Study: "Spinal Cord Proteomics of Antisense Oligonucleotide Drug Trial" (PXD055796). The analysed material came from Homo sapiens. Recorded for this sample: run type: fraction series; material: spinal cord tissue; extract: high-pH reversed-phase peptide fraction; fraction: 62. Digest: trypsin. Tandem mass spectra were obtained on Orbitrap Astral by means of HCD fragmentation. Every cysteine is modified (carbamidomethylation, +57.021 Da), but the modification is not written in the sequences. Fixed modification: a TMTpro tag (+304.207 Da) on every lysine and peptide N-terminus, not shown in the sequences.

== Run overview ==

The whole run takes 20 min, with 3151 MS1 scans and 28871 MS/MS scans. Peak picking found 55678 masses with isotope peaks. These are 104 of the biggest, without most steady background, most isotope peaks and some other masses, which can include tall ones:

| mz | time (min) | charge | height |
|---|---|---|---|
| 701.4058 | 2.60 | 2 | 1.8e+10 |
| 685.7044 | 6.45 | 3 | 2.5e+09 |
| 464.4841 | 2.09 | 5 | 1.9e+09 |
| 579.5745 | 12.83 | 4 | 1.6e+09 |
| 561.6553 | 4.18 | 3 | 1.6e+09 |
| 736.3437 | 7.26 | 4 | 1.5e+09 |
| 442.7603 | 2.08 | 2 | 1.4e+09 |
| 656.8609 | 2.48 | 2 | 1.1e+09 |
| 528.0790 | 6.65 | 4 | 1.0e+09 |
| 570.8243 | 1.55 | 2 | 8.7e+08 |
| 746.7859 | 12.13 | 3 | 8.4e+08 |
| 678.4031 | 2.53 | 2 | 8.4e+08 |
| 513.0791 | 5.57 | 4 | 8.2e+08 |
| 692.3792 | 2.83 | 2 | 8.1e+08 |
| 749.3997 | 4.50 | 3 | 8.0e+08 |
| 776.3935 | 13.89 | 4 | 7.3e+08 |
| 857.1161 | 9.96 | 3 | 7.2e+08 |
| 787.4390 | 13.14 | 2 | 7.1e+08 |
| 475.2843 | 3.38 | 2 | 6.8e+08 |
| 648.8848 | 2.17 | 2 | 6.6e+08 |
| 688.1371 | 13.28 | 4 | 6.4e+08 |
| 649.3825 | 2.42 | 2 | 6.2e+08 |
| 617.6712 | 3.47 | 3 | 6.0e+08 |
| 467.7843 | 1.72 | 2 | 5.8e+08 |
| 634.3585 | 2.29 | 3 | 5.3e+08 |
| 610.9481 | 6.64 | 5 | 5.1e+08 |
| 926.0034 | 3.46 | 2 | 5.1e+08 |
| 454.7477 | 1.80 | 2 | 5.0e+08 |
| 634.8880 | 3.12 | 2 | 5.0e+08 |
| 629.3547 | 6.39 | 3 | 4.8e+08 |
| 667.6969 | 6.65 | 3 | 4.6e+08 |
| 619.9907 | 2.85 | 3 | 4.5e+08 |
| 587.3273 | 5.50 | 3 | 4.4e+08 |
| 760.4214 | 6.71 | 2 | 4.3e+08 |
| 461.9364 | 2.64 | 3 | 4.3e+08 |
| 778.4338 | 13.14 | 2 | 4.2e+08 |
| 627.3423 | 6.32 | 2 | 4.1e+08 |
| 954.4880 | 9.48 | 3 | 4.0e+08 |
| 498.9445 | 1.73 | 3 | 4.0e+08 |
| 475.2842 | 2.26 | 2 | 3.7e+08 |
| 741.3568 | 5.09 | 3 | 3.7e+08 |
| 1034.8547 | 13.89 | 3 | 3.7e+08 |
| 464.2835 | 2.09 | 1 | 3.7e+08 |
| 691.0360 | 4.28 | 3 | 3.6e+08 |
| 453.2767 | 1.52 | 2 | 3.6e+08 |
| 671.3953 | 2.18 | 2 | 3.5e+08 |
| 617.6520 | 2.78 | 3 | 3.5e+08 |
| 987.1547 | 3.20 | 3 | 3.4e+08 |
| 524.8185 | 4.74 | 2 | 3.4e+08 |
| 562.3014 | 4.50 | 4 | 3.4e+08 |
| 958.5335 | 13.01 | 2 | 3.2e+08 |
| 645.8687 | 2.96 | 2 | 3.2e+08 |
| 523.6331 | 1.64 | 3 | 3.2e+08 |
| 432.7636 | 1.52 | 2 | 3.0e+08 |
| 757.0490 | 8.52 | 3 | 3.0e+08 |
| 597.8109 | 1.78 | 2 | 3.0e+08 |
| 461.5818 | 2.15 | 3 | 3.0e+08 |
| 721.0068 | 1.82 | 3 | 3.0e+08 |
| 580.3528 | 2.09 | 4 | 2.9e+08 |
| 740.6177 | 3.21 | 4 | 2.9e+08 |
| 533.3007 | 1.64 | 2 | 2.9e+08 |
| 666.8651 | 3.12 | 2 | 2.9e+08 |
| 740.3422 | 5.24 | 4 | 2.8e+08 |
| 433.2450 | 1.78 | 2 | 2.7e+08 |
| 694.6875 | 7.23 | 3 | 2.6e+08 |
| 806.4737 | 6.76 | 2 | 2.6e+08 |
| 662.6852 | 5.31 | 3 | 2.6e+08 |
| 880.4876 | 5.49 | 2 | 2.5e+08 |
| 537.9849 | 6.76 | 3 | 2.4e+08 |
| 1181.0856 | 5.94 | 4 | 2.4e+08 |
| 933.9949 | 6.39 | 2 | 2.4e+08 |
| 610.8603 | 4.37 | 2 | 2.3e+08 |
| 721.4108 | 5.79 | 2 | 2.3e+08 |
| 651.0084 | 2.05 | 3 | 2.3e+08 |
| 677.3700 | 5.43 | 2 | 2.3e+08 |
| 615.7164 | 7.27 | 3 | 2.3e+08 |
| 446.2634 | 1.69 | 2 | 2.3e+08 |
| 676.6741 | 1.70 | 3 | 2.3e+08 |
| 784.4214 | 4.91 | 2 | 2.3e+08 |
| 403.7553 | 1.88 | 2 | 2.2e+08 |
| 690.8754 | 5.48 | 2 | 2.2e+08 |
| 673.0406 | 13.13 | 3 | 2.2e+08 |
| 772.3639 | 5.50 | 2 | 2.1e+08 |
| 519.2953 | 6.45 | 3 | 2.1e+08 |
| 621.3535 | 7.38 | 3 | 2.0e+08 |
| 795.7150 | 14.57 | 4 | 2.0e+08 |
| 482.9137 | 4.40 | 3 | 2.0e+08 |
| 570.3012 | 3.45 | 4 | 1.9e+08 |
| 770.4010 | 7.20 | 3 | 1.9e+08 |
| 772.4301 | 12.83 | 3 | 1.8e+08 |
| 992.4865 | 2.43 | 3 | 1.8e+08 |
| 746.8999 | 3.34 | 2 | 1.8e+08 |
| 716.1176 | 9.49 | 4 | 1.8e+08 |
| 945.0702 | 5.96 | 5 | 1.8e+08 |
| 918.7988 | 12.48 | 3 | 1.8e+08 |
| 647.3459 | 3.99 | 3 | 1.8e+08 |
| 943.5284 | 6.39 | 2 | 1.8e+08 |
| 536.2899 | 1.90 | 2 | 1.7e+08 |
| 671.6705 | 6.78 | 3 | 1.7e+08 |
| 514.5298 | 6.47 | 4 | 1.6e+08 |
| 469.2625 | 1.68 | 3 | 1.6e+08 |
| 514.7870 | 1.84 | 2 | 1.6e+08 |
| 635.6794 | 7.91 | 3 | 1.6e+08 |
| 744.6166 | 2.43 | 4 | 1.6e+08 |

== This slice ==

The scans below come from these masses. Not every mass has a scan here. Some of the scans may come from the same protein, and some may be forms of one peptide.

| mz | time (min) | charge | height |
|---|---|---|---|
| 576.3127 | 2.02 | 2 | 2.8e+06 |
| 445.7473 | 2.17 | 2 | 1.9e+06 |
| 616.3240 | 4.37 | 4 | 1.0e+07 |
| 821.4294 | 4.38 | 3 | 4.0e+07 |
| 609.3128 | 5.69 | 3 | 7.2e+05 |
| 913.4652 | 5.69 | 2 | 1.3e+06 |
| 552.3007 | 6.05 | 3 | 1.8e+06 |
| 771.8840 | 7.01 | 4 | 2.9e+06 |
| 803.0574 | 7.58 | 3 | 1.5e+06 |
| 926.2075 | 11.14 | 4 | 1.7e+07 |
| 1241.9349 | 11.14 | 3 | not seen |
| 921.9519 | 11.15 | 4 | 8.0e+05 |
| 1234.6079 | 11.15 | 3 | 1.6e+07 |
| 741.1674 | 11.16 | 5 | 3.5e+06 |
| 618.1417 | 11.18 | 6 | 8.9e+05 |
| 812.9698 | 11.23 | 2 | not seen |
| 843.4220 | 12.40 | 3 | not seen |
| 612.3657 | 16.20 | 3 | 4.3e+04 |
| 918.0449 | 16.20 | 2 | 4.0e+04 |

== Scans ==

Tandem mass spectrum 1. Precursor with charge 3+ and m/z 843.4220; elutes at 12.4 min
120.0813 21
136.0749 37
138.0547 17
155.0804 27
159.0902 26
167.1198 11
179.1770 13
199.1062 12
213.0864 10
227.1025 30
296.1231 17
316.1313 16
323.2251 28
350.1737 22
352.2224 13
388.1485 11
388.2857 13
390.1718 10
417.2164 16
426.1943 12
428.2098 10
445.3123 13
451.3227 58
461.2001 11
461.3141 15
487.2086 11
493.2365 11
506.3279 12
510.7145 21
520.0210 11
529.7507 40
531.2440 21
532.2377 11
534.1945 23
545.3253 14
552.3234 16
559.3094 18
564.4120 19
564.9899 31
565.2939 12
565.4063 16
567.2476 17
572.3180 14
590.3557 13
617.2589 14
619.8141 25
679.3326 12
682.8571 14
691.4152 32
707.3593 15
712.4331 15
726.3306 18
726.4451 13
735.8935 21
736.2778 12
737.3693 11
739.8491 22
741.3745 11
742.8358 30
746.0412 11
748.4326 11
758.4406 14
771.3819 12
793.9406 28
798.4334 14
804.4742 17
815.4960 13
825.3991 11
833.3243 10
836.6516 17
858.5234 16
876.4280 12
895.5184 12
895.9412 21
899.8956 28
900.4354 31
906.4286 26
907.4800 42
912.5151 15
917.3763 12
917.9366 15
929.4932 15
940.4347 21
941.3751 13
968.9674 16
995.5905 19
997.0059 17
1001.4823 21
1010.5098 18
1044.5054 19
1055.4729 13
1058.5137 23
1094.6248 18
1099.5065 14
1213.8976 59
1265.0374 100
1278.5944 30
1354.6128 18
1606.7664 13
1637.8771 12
Annotated peaks: 451.32 -> y1 +K, 564.41 -> y2 +I, 895.52 -> y5 +AEM, 735.89 -> y10(2+), 737.37 -> b4, 900.44 -> b5 +Y, 1001.48 -> b6 +T, 1058.51 -> b7 +G, 136.07 -> immonium Y
Putative IDs:
1. DSTEYTGPESYVAEMIK 0.90
From: Inositol 1,4,5-trisphosphate-gated calcium channel ITPR1 (ITPR1, Q14643)

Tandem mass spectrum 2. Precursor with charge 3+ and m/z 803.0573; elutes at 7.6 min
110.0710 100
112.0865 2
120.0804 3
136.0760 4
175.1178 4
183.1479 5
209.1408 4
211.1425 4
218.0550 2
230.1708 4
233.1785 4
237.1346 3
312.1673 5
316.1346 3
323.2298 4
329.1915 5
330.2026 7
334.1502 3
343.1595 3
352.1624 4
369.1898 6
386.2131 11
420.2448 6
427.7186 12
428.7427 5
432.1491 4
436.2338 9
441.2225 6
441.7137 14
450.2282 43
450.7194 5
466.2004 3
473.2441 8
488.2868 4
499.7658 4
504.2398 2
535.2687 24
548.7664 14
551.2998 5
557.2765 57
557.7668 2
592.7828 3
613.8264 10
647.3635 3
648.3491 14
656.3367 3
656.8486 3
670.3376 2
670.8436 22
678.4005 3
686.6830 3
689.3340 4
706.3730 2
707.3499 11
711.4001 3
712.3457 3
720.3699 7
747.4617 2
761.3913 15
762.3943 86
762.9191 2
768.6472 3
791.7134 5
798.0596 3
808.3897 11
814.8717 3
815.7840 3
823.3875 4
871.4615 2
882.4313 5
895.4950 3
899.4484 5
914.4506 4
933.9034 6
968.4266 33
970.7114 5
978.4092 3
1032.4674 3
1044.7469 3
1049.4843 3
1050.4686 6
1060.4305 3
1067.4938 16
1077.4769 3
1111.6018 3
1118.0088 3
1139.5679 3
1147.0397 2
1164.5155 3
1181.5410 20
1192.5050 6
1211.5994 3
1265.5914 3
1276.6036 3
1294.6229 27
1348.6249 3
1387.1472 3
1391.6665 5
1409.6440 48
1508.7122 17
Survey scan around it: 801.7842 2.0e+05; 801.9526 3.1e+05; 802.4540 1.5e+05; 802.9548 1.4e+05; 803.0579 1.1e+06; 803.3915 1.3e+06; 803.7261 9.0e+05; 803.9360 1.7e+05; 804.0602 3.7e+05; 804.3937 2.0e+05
Annotated peaks: 175.12 -> y1 +R, 329.19 -> y3 +PG, 386.21 -> y4 +G, 473.24 -> y5 +S, 707.35 -> y7 +SF, 808.39 -> y8 +T, 968.43 -> y9 +C, 1067.49 -> y10 +V, 1181.54 -> y11 +N, 1294.62 -> y12 +L, 1409.64 -> y13 +D, 1508.71 -> y14 +V, 823.39 -> y15(2+) +H, 420.24 -> b1 +D, 535.27 -> b2 +D, 648.35 -> b3 +L, 762.39 -> b4 +N, 899.45 -> b5 +H, 450.23 -> b5(2+), 499.77 -> b6(2+) +V, 557.28 -> b7(2+) +D, 613.83 -> b8(2+) +L, 670.84 -> b9(2+) +N, 720.37 -> b10(2+) +V, 312.17 -> y3-NH3, 369.19 -> y4-NH3, 689.33 -> y7-H2O, 1049.48 -> y10-H2O, 1050.47 -> y10-NH3, 1164.52 -> y11-NH3, 1276.60 -> y12-H2O, 814.87 -> y15-NH3(2+), 882.43 -> b5-NH3, 441.22 -> b5-H2O(2+), 441.71 -> b5-NH3(2+), 548.77 -> b7-NH3(2+), 871.46 -> a5, 209.14 -> int. HV-CO, 237.13 -> int. HV, 343.16 -> int. DLN, 352.16 -> int. HVD, 466.20 -> int. NHVD, 110.07 -> immonium H, 112.09 -> immonium R-NH3, 120.08 -> immonium F
Putative IDs:
1. DDLNHVDLNVCTSFSGPGR 0.99
From: CD109 antigen (CD109, Q6YHK3)

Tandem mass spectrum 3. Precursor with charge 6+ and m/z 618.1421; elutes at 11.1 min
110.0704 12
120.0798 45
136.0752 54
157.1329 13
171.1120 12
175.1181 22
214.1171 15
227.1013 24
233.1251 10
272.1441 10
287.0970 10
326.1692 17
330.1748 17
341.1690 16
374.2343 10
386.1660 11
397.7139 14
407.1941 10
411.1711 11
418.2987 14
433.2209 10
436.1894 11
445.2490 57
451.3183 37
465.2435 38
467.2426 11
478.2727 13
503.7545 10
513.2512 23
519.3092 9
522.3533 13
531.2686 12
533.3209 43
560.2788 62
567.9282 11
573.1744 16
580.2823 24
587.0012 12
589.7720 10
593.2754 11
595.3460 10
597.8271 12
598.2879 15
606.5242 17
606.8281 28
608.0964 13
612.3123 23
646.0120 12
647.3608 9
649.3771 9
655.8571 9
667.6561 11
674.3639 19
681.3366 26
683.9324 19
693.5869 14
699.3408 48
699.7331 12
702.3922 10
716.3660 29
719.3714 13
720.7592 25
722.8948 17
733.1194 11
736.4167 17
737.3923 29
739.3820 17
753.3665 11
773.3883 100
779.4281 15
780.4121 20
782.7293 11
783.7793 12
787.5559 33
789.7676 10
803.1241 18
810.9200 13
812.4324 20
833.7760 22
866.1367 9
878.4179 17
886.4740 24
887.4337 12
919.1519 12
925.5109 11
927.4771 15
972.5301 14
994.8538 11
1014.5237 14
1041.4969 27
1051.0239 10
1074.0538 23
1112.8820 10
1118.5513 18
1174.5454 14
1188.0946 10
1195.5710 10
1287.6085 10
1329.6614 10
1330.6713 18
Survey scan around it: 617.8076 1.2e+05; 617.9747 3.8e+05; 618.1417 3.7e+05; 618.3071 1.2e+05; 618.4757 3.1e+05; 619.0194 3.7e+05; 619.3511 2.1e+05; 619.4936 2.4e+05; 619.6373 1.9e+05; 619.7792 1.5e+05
Annotated peaks: 175.12 -> y1 +R, 445.25 -> y4 +GNV, 560.28 -> y5 +D, 330.17 -> y6(2+) +V, 716.37 -> y7 +G, 773.39 -> y8 +G, 886.47 -> y9 +I, 1329.66 -> y14, 810.92 -> y17(2+) +HPG, 465.24 -> b1 +C, 612.31 -> b2 +F, 699.34 -> b3 +S, 812.43 -> b4 +I, 1041.50 -> b6 +DN, 1195.57 -> b8 +PG, 887.43 -> y19-NH3(2+), 1051.02 -> y22-NH3(2+), 681.34 -> b3-H2O, 214.12 -> int. GGV, 287.10 -> int. DGN, 326.17 -> int. PEV, 386.17 -> int. VDGN, 595.35 -> int. PEVVAV, 110.07 -> immonium H, 120.08 -> immonium F, 136.08 -> immonium Y, 1330.67 -> y14+i
Putative IDs:
1. CFSIDNPGYEPEVVAVHPGGDTVAIGGVDGNVR isolated at M+2 0.90
From: WD repeat-containing protein 1 (WDR1, O75083)

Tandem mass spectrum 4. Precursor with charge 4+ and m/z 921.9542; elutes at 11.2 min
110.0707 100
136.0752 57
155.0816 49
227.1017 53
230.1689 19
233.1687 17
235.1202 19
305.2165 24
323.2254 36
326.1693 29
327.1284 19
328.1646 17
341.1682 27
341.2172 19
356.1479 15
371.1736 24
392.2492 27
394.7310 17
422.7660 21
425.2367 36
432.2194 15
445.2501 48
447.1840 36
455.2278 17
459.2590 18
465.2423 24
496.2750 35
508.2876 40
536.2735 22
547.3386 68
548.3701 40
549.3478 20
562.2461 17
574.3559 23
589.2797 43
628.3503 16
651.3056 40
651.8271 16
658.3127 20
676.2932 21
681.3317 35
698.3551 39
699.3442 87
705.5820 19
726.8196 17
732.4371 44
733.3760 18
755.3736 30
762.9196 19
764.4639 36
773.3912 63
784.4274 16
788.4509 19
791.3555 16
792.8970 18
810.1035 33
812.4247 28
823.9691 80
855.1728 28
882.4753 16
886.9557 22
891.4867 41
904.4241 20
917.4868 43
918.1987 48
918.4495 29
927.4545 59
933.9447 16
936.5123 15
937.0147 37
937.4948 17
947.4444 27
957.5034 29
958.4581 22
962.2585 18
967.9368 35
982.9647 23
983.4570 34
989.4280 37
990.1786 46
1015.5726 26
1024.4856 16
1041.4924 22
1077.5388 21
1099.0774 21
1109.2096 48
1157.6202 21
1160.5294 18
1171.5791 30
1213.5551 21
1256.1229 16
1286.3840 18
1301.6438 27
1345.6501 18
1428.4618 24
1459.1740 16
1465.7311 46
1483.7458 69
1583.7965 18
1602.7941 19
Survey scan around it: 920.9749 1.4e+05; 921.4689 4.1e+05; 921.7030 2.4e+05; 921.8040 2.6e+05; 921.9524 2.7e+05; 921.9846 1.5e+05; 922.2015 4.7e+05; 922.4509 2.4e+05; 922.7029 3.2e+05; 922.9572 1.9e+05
Annotated peaks: -
Putative IDs: not identified

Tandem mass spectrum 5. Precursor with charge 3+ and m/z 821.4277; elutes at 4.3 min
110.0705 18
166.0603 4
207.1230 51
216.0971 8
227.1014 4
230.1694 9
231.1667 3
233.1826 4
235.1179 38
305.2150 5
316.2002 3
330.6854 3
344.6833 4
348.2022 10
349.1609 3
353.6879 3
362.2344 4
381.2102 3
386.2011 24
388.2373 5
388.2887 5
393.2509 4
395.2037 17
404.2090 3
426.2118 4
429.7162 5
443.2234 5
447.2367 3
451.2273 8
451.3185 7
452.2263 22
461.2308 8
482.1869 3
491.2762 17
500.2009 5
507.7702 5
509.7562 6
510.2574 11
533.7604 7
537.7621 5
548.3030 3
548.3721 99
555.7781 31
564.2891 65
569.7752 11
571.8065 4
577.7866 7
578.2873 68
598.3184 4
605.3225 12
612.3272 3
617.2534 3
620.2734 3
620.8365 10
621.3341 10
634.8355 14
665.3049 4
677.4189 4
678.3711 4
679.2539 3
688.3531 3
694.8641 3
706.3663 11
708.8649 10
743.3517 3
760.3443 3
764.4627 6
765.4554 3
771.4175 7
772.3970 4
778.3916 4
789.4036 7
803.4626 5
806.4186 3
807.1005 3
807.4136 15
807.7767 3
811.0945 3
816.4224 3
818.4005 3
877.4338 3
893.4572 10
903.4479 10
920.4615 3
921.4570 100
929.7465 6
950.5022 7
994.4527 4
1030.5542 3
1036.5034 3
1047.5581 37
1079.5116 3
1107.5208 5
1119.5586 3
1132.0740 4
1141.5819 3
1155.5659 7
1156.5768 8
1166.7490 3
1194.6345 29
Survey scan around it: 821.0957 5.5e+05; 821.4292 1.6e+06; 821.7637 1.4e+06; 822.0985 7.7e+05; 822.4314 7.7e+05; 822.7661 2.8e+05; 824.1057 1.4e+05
Annotated peaks: 451.32 -> y1 +K, 548.37 -> y2 +P, 677.42 -> y3 +E, 950.50 -> y6 +EGS, 1047.56 -> y7 +P, 1194.63 -> y8 +F, 771.42 -> y11(2+) +PHI, 362.23 -> b1 +G, 491.28 -> b2 +E, 548.30 -> b3 +G, 605.32 -> b4 +G, 706.37 -> b5 +T, 807.41 -> b6 +T, 921.46 -> b7 +N, 1155.57 -> b9 +PH, 578.29 -> b9(2+), 634.84 -> b10(2+) +I, 803.46 -> y5-H2O, 688.35 -> b5-H2O, 789.40 -> b6-H2O, 903.45 -> b7-H2O, 569.78 -> b9-NH3(2+), 678.37 -> a5, 893.46 -> a7, 207.12 -> int. PH-CO, 216.10 -> int. TN, 227.10 -> int. PE, 235.12 -> int. PH, 348.20 -> int. PHI, 349.16 -> int. NPH, 500.20 -> int. PEGSE, 110.07 -> immonium H, 305.22 -> whole tag, 1156.58 -> b9+i
Putative IDs:
1. GEGGTTNPHIFPEGSEPK 0.99
From: Ubiquitin thioesterase OTUB1 (OTUB1, Q96FW1)

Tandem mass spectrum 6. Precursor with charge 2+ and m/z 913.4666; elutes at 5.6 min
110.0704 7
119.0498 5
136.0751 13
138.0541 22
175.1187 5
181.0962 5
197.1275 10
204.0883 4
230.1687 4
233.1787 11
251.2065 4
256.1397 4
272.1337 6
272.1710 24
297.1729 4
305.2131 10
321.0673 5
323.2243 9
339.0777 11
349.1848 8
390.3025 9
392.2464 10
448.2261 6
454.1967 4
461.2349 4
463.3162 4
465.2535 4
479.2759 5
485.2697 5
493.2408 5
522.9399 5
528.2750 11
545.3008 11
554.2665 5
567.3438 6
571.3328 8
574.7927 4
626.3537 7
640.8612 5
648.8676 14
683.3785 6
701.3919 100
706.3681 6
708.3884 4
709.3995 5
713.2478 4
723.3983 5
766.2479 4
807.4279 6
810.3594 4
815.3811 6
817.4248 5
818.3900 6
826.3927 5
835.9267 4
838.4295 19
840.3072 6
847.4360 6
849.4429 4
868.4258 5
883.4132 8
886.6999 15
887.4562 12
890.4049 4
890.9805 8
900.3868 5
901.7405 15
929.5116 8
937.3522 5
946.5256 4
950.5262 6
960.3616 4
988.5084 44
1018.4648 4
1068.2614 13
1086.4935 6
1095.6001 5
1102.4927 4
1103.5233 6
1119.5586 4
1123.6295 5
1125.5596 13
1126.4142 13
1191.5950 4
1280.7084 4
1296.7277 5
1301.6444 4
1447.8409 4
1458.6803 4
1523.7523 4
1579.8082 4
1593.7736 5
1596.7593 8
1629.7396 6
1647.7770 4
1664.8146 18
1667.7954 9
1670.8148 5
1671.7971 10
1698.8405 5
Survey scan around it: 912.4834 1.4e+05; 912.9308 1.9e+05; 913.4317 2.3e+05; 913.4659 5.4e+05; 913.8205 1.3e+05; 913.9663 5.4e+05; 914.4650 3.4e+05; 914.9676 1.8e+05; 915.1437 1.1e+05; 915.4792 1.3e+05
Annotated peaks: 175.12 -> y1 +R, 349.18 -> y3 +SS, 545.30 -> y5 +PV, 701.39 -> y7 +GV, 887.46 -> y9 +AD, 988.51 -> y10 +T, 1103.52 -> y11 +D, 392.25 -> b1 +S, 479.28 -> b2 +S, 723.40 -> b4 +LM, 838.43 -> b5 +D, 1125.56 -> b8 +TAD, 528.28 -> y5-NH3, 626.35 -> y6-H2O, 683.38 -> y7-H2O, 1086.49 -> y11-NH3, 305.21 -> whole tag
Putative IDs:
1. SSLMDTADGVPVSSR 0.99
From: Disco-interacting protein 2 homolog B (DIP2B, Q9P265)

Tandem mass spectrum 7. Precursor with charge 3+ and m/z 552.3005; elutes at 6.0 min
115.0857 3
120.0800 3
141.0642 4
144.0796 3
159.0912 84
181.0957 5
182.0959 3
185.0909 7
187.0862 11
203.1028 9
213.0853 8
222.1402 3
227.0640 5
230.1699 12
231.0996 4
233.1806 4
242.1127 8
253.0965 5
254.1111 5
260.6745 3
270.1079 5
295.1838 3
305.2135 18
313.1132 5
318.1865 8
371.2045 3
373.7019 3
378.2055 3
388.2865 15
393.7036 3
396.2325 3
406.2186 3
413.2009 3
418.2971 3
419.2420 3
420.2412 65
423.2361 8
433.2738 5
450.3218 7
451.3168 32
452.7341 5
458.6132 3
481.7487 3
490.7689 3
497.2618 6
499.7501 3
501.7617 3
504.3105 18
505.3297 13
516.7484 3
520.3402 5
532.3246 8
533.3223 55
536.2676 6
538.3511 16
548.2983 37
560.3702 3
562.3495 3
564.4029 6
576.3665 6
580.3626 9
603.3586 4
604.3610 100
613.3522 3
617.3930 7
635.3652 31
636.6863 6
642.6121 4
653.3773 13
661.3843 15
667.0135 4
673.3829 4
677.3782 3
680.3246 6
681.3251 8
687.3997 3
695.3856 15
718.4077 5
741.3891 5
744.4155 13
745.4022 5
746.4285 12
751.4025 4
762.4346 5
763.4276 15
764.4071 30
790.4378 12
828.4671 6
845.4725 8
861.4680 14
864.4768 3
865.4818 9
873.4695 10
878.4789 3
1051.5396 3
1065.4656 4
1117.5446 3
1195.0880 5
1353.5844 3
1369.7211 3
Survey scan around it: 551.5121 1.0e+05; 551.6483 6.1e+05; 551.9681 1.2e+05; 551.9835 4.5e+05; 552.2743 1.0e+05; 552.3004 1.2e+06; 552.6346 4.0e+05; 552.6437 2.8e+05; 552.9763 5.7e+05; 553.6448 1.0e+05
Annotated peaks: 451.32 -> y1 +K, 538.35 -> y2 +S, 653.38 -> y3 +D, 1051.54 -> y6 +WT[-18.0106]E, 420.24 -> b1 +D, 533.32 -> b2 +I, 604.36 -> b3 +A, 790.44 -> b4 +W, 873.47 -> b5 +T[-18.0106], 1117.54 -> b7 +ED, 520.34 -> y2-H2O, 260.67 -> y2-H2O(2+), 635.37 -> y3-H2O, 318.19 -> y3-H2O(2+), 764.41 -> y4-H2O, 505.33 -> a2, 576.37 -> a3, 185.09 -> int. T[-18.0106]E-CO, 213.09 -> int. T[-18.0106]E, 371.20 -> int. IAW, 159.09 -> immonium W, 305.21 -> whole tag
Putative IDs:
1. DIAWT[-18.0106]EDSK 0.45
2. DIAWTE[-18.0106]DSK 0.40
3. DIAWTED[-18.0106]SK 0.05
Same sequence; the site is what is uncertain.
From: WD repeat-containing protein 1 (WDR1, O75083)

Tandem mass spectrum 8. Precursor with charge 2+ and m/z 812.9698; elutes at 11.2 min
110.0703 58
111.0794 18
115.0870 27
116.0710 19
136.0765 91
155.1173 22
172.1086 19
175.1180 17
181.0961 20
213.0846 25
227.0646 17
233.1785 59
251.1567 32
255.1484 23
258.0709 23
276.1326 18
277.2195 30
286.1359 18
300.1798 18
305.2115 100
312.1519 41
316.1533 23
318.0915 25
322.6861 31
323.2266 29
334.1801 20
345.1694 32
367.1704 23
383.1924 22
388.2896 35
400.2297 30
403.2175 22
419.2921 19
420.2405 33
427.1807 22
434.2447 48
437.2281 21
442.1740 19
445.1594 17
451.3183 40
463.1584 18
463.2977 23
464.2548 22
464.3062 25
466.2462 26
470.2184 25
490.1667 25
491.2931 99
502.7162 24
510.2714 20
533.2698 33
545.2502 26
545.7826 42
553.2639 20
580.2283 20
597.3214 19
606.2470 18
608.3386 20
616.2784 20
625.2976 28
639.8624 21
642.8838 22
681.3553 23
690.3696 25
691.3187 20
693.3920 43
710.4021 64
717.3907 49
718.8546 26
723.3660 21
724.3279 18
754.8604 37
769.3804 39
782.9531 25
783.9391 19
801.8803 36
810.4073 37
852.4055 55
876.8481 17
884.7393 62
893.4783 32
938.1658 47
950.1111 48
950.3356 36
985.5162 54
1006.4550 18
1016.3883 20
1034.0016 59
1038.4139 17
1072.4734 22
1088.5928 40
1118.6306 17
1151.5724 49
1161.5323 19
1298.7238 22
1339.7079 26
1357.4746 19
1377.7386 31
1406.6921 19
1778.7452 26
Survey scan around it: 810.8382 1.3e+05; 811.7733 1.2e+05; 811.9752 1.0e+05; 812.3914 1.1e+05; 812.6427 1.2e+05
Annotated peaks: -
Putative IDs: no reliable match

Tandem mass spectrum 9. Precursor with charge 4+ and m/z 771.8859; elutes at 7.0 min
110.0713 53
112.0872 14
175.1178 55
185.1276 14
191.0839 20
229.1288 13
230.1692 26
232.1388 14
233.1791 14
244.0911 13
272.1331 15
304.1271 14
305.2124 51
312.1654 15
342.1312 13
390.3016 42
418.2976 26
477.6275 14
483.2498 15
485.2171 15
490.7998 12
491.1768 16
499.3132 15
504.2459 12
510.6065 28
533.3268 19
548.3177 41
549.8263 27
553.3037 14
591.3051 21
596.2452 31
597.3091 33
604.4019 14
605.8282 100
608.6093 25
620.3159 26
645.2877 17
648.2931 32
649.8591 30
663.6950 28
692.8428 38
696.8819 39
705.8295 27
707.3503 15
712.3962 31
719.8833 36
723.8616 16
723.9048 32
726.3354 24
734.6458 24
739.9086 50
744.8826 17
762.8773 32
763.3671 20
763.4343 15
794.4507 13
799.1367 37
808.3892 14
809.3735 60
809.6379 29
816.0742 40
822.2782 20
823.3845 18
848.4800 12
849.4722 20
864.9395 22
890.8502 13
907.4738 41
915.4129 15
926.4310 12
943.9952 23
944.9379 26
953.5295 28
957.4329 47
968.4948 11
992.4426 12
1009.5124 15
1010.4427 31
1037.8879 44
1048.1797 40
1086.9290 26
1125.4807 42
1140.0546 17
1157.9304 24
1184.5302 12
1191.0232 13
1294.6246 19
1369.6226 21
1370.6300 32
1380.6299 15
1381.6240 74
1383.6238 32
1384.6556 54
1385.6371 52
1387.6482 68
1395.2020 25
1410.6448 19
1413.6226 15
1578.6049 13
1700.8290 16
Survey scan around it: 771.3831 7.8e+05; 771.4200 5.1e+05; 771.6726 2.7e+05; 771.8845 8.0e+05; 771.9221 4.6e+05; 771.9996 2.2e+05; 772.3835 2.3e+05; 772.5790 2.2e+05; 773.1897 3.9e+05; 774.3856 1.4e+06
Annotated peaks: 175.12 -> y1 +R, 232.14 -> y2 +G, 620.32 -> y6, 707.35 -> y7 +S, 808.39 -> y8 +T, 1294.62 -> y12, 823.38 -> y15(2+) +HVD, 490.80 -> b3(2+) +ENK, 548.32 -> b4(2+) +D, 605.83 -> b5(2+) +D, 719.88 -> b7(2+) +LN[+0.9840], 597.31 -> b10(3+) +HVD, 312.17 -> y3-NH3, 110.07 -> immonium H, 112.09 -> immonium R-NH3, 305.21 -> whole tag
Putative IDs:
1. ENKDDLN[+0.9840]HVDLNVCTSFSGPGR isolated at M+1 0.85
From: CD109 antigen (CD109, Q6YHK3)

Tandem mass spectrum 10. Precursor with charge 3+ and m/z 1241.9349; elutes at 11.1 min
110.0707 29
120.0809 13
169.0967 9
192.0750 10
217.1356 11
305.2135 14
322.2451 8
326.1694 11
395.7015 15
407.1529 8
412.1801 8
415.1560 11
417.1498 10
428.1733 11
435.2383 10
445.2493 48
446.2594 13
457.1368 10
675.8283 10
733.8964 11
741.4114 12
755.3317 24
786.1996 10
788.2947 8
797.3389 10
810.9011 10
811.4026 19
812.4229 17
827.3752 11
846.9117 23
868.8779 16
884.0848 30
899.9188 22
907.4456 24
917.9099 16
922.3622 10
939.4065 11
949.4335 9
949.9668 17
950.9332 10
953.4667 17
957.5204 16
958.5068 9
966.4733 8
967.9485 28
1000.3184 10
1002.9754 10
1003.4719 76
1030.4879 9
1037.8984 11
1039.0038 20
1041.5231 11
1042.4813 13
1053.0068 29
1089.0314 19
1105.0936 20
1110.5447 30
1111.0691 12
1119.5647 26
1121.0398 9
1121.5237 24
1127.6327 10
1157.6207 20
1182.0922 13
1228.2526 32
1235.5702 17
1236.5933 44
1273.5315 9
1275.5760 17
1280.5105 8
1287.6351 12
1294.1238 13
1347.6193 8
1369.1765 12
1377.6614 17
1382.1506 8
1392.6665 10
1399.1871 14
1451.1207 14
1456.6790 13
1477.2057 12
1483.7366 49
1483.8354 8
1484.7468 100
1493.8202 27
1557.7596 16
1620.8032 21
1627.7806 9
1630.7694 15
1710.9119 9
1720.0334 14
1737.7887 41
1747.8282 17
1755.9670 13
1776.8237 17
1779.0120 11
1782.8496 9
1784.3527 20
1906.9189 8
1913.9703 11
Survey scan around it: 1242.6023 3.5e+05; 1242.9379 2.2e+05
Annotated peaks: 445.25 -> y4, 957.52 -> y10, 1157.62 -> y12 +TV, 1483.74 -> y16, 1620.80 -> y17 +H, 810.90 -> y17(2+), 1399.19 -> y28(2+), 1456.68 -> y29(2+) +D, 812.42 -> b4, 1121.04 -> b17(2+), 1121.52 -> b7-NH3, 1275.58 -> b21-NH3(2+), 110.07 -> immonium H, 120.08 -> immonium F, 305.21 -> whole tag
Putative IDs:
1. CFSIDNPGYEPEVVAVHPGGDTVAIGGVDGNVR + a sodium ion in place of a proton (+21.982 Da) (site open) 0.40
From: WD repeat-containing protein 1 (WDR1, O75083), if the peptide is right

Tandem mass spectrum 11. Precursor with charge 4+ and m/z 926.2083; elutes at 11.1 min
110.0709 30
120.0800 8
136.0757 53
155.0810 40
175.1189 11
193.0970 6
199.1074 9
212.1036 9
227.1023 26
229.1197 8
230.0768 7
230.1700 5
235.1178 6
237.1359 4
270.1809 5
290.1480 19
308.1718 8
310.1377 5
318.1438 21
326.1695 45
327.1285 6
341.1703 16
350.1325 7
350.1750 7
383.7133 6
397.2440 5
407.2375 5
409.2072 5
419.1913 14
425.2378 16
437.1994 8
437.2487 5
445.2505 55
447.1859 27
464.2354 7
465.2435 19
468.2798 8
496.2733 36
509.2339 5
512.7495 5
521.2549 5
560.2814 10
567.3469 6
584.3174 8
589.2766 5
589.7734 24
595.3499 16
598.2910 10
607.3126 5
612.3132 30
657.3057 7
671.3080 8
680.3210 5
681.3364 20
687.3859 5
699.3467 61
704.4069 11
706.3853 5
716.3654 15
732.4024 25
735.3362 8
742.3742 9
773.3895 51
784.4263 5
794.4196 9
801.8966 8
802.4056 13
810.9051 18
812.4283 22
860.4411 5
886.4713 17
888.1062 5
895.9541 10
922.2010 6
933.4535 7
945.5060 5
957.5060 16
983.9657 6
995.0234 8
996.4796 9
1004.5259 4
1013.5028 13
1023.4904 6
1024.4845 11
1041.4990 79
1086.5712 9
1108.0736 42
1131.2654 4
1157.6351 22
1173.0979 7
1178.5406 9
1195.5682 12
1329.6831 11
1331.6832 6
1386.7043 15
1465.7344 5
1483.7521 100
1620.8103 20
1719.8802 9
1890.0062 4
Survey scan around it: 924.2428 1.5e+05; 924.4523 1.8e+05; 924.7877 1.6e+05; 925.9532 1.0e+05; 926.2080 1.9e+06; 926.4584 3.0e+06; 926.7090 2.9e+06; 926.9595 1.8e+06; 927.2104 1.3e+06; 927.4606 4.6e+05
Annotated peaks: 175.12 -> y1 +R, 445.25 -> y4 +GNV, 560.28 -> y5 +D, 716.37 -> y7 +GV, 773.39 -> y8 +G, 886.47 -> y9 +I, 957.51 -> y10 +A, 1157.64 -> y12 +TV, 1329.68 -> y14 +GD, 1386.70 -> y15 +G, 1483.75 -> y16 +P, 742.37 -> y16(2+), 1620.81 -> y17 +H, 810.91 -> y17(2+), 1719.88 -> y18 +V, 860.44 -> y18(2+), 895.95 -> y19(2+) +A, 1890.01 -> y20 +V, 945.51 -> y20(2+), 995.02 -> y21(2+) +V, 1108.07 -> y23(2+) +PE, 465.24 -> b1 +C, 612.31 -> b2 +F, 699.35 -> b3 +S, 812.43 -> b4 +I, 1041.50 -> b6 +DN, 1195.57 -> b8 +PG, 350.18 -> y7-NH3(2+), 1465.73 -> y16-H2O, 801.90 -> y17-H2O(2+), 802.41 -> y17-NH3(2+), 681.34 -> b3-H2O, 794.42 -> b4-H2O, 1023.49 -> b6-H2O, 1024.48 -> b6-NH3, 1178.54 -> b8-NH3, 437.25 -> a1, 584.32 -> a2, 1013.50 -> a6, 155.08 -> int. PG, 199.11 -> int. EP-CO, 212.10 -> int. NP, 227.10 -> int. EP, 229.12 -> int. ID, 230.08 -> int. DN, 235.12 -> int. HP, 237.14 -> int. VH, 270.18 -> int. VVA, 308.17 -> int. AVH, 318.14 -> int. PGY, 326.17 -> int. PEV, 327.13 -> int. DNP, 350.13 -> int. GYE, 407.24 -> int. VAVH, 425.24 -> int. PEVV, 447.19 -> int. PGYE, 496.27 -> int. PEVVA, 110.07 -> immonium H, 120.08 -> immonium F, 136.08 -> immonium Y
Putative IDs:
1. CFSIDNPGYEPEVVAVHPGGDTVAIGGVDGNVR 0.99
From: WD repeat-containing protein 1 (WDR1, O75083)

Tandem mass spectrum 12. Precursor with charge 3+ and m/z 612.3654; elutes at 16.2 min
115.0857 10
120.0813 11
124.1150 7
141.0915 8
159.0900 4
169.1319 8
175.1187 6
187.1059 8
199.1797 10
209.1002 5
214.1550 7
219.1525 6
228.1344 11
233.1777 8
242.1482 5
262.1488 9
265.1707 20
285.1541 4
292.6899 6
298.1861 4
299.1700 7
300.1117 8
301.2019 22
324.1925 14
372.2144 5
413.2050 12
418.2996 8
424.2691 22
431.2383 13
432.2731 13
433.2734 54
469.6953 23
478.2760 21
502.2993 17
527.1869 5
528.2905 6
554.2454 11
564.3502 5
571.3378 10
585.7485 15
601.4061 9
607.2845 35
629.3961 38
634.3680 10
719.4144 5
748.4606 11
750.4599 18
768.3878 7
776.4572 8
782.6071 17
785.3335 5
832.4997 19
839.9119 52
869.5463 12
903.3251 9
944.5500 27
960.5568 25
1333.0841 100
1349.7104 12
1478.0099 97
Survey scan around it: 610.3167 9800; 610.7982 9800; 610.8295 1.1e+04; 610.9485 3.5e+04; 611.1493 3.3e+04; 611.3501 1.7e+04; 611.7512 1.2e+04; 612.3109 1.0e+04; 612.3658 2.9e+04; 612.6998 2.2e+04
Annotated peaks: 175.12 -> y1 +R, 478.28 -> y4 +GVF, 719.41 -> y6 +LQ, 832.50 -> y7 +L, 960.56 -> y8 +Q, 433.27 -> b1 +Q, 629.40 -> b3 +PV, 776.46 -> b4 +F, 601.41 -> a3, 748.46 -> a4, 285.15 -> int. QGV, 299.17 -> int. LQG, 120.08 -> immonium F
Putative IDs:
1. QPVFVQLLQGVFR 0.99
From: Inositol 1,4,5-trisphosphate-gated calcium channel ITPR1 (ITPR1, Q14643)

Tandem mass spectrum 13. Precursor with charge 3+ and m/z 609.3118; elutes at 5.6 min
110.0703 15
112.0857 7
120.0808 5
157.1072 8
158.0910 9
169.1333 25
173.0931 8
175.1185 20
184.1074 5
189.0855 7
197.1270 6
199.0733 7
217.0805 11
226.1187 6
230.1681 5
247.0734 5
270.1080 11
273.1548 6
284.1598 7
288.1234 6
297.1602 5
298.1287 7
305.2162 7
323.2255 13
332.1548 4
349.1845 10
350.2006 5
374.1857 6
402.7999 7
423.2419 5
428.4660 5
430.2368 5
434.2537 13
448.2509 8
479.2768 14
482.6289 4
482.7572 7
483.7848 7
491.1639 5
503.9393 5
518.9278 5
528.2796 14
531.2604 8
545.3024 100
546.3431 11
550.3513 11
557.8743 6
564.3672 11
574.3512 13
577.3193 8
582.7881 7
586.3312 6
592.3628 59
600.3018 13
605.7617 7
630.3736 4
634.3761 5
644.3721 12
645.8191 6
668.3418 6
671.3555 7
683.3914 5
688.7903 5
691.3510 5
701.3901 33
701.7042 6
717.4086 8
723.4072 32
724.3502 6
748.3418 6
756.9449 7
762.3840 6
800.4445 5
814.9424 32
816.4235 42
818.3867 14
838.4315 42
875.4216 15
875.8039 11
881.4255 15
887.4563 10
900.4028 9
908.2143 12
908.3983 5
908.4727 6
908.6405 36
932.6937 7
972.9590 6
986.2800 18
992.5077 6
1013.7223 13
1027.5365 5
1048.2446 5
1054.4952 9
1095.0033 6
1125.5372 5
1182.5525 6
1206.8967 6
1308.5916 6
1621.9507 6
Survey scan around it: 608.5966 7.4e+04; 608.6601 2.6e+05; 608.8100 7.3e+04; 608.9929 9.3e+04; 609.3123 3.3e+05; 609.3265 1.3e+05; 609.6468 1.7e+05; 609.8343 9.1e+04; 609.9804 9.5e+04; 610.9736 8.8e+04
The same neutral mass as scan 6, in a different charge state and at about the same time. The peaks in common include that scan's b4, b5, b8, y1, y3, y5, y7 and y9.
Annotated peaks: 175.12 -> y1 +R, 349.18 -> y3 +SS, 448.25 -> y4 +V, 545.30 -> y5 +P, 273.15 -> y5(2+), 644.37 -> y6 +V, 701.39 -> y7 +G, 816.42 -> y8 +D, 887.46 -> y9 +A, 479.28 -> b2 +SS, 592.36 -> b3 +L, 723.41 -> b4 +M, 838.43 -> b5 +D, 1125.54 -> b8 +TAD, 1182.55 -> b9 +G, 157.11 -> y1-H2O, 158.09 -> y1-NH3, 332.15 -> y3-NH3, 430.24 -> y4-H2O, 528.28 -> y5-NH3, 683.39 -> y7-H2O, 574.35 -> b3-H2O, 992.51 -> b7-H2O, 564.37 -> a3, 169.13 -> int. VP-CO, 173.09 -> int. TA, 189.09 -> int. DT-CO, 197.13 -> int. VP, 217.08 -> int. DT, 247.07 -> int. MD, 284.16 -> int. PVS, 112.09 -> immonium R-NH3, 305.22 -> whole tag
Putative IDs:
1. SSLMDTADGVPVSSR 0.99
From: Disco-interacting protein 2 homolog B (DIP2B, Q9P265)

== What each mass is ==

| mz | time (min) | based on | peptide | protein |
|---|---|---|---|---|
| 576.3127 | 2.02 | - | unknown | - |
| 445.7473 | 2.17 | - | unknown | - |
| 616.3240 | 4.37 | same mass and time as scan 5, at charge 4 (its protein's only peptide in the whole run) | GEGGTTNPHIFPEGSEPK | OTUB1 (rests on one peptide) |
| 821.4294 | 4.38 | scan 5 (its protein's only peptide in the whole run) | GEGGTTNPHIFPEGSEPK | OTUB1 (rests on one peptide) |
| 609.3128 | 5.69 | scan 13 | SSLMDTADGVPVSSR | DIP2B |
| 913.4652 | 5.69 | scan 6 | SSLMDTADGVPVSSR | DIP2B |
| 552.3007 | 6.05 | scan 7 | DIAWT[-18.0106]EDSK (site uncertain) | WDR1 |
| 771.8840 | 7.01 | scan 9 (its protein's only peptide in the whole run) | ENKDDLN[+0.9840]HVDLNVCTSFSGPGR isolated at M+1 | CD109 (rests on one peptide) |
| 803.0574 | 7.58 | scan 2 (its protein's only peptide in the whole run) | DDLNHVDLNVCTSFSGPGR | CD109 (rests on one peptide) |
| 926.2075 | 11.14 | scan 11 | CFSIDNPGYEPEVVAVHPGGDTVAIGGVDGNVR | WDR1 |
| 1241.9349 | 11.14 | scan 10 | CFSIDNPGYEPEVVAVHPGGDTVAIGGVDGNVR with a sodium ion in place of a proton (+21.982 Da); the site is not settled (only a guess) | WDR1, if the peptide is right |
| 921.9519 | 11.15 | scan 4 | unknown | - |
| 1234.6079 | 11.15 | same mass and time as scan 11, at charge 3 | CFSIDNPGYEPEVVAVHPGGDTVAIGGVDGNVR | WDR1 |
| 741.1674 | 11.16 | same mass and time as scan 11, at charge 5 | CFSIDNPGYEPEVVAVHPGGDTVAIGGVDGNVR | WDR1 |
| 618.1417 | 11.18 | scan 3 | CFSIDNPGYEPEVVAVHPGGDTVAIGGVDGNVR isolated at M+2 | WDR1 |
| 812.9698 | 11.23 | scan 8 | unknown | - |
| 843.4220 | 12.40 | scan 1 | DSTEYTGPESYVAEMIK | ITPR1 |
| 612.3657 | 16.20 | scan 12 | QPVFVQLLQGVFR | ITPR1 |
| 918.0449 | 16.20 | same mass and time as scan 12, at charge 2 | QPVFVQLLQGVFR | ITPR1 |

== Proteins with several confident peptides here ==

- Scans 1 and 12: 2 peptides of Inositol 1,4,5-trisphosphate-gated calcium channel ITPR1 (ITPR1, Q14643). These scans cover residues 1515-1527 and 2660-2676 of its 2758 residues.
- Scans 2 and 9: 2 peptides of CD109 antigen (CD109, Q6YHK3). These scans cover residues 1289-1310 of its 1445 residues.
- Scans 3, 7 and 11: 2 peptides of WD repeat-containing protein 1 (WDR1, O75083). These scans cover residues 107-115 and 438-470 of its 606 residues. Scan 10 may belong here too.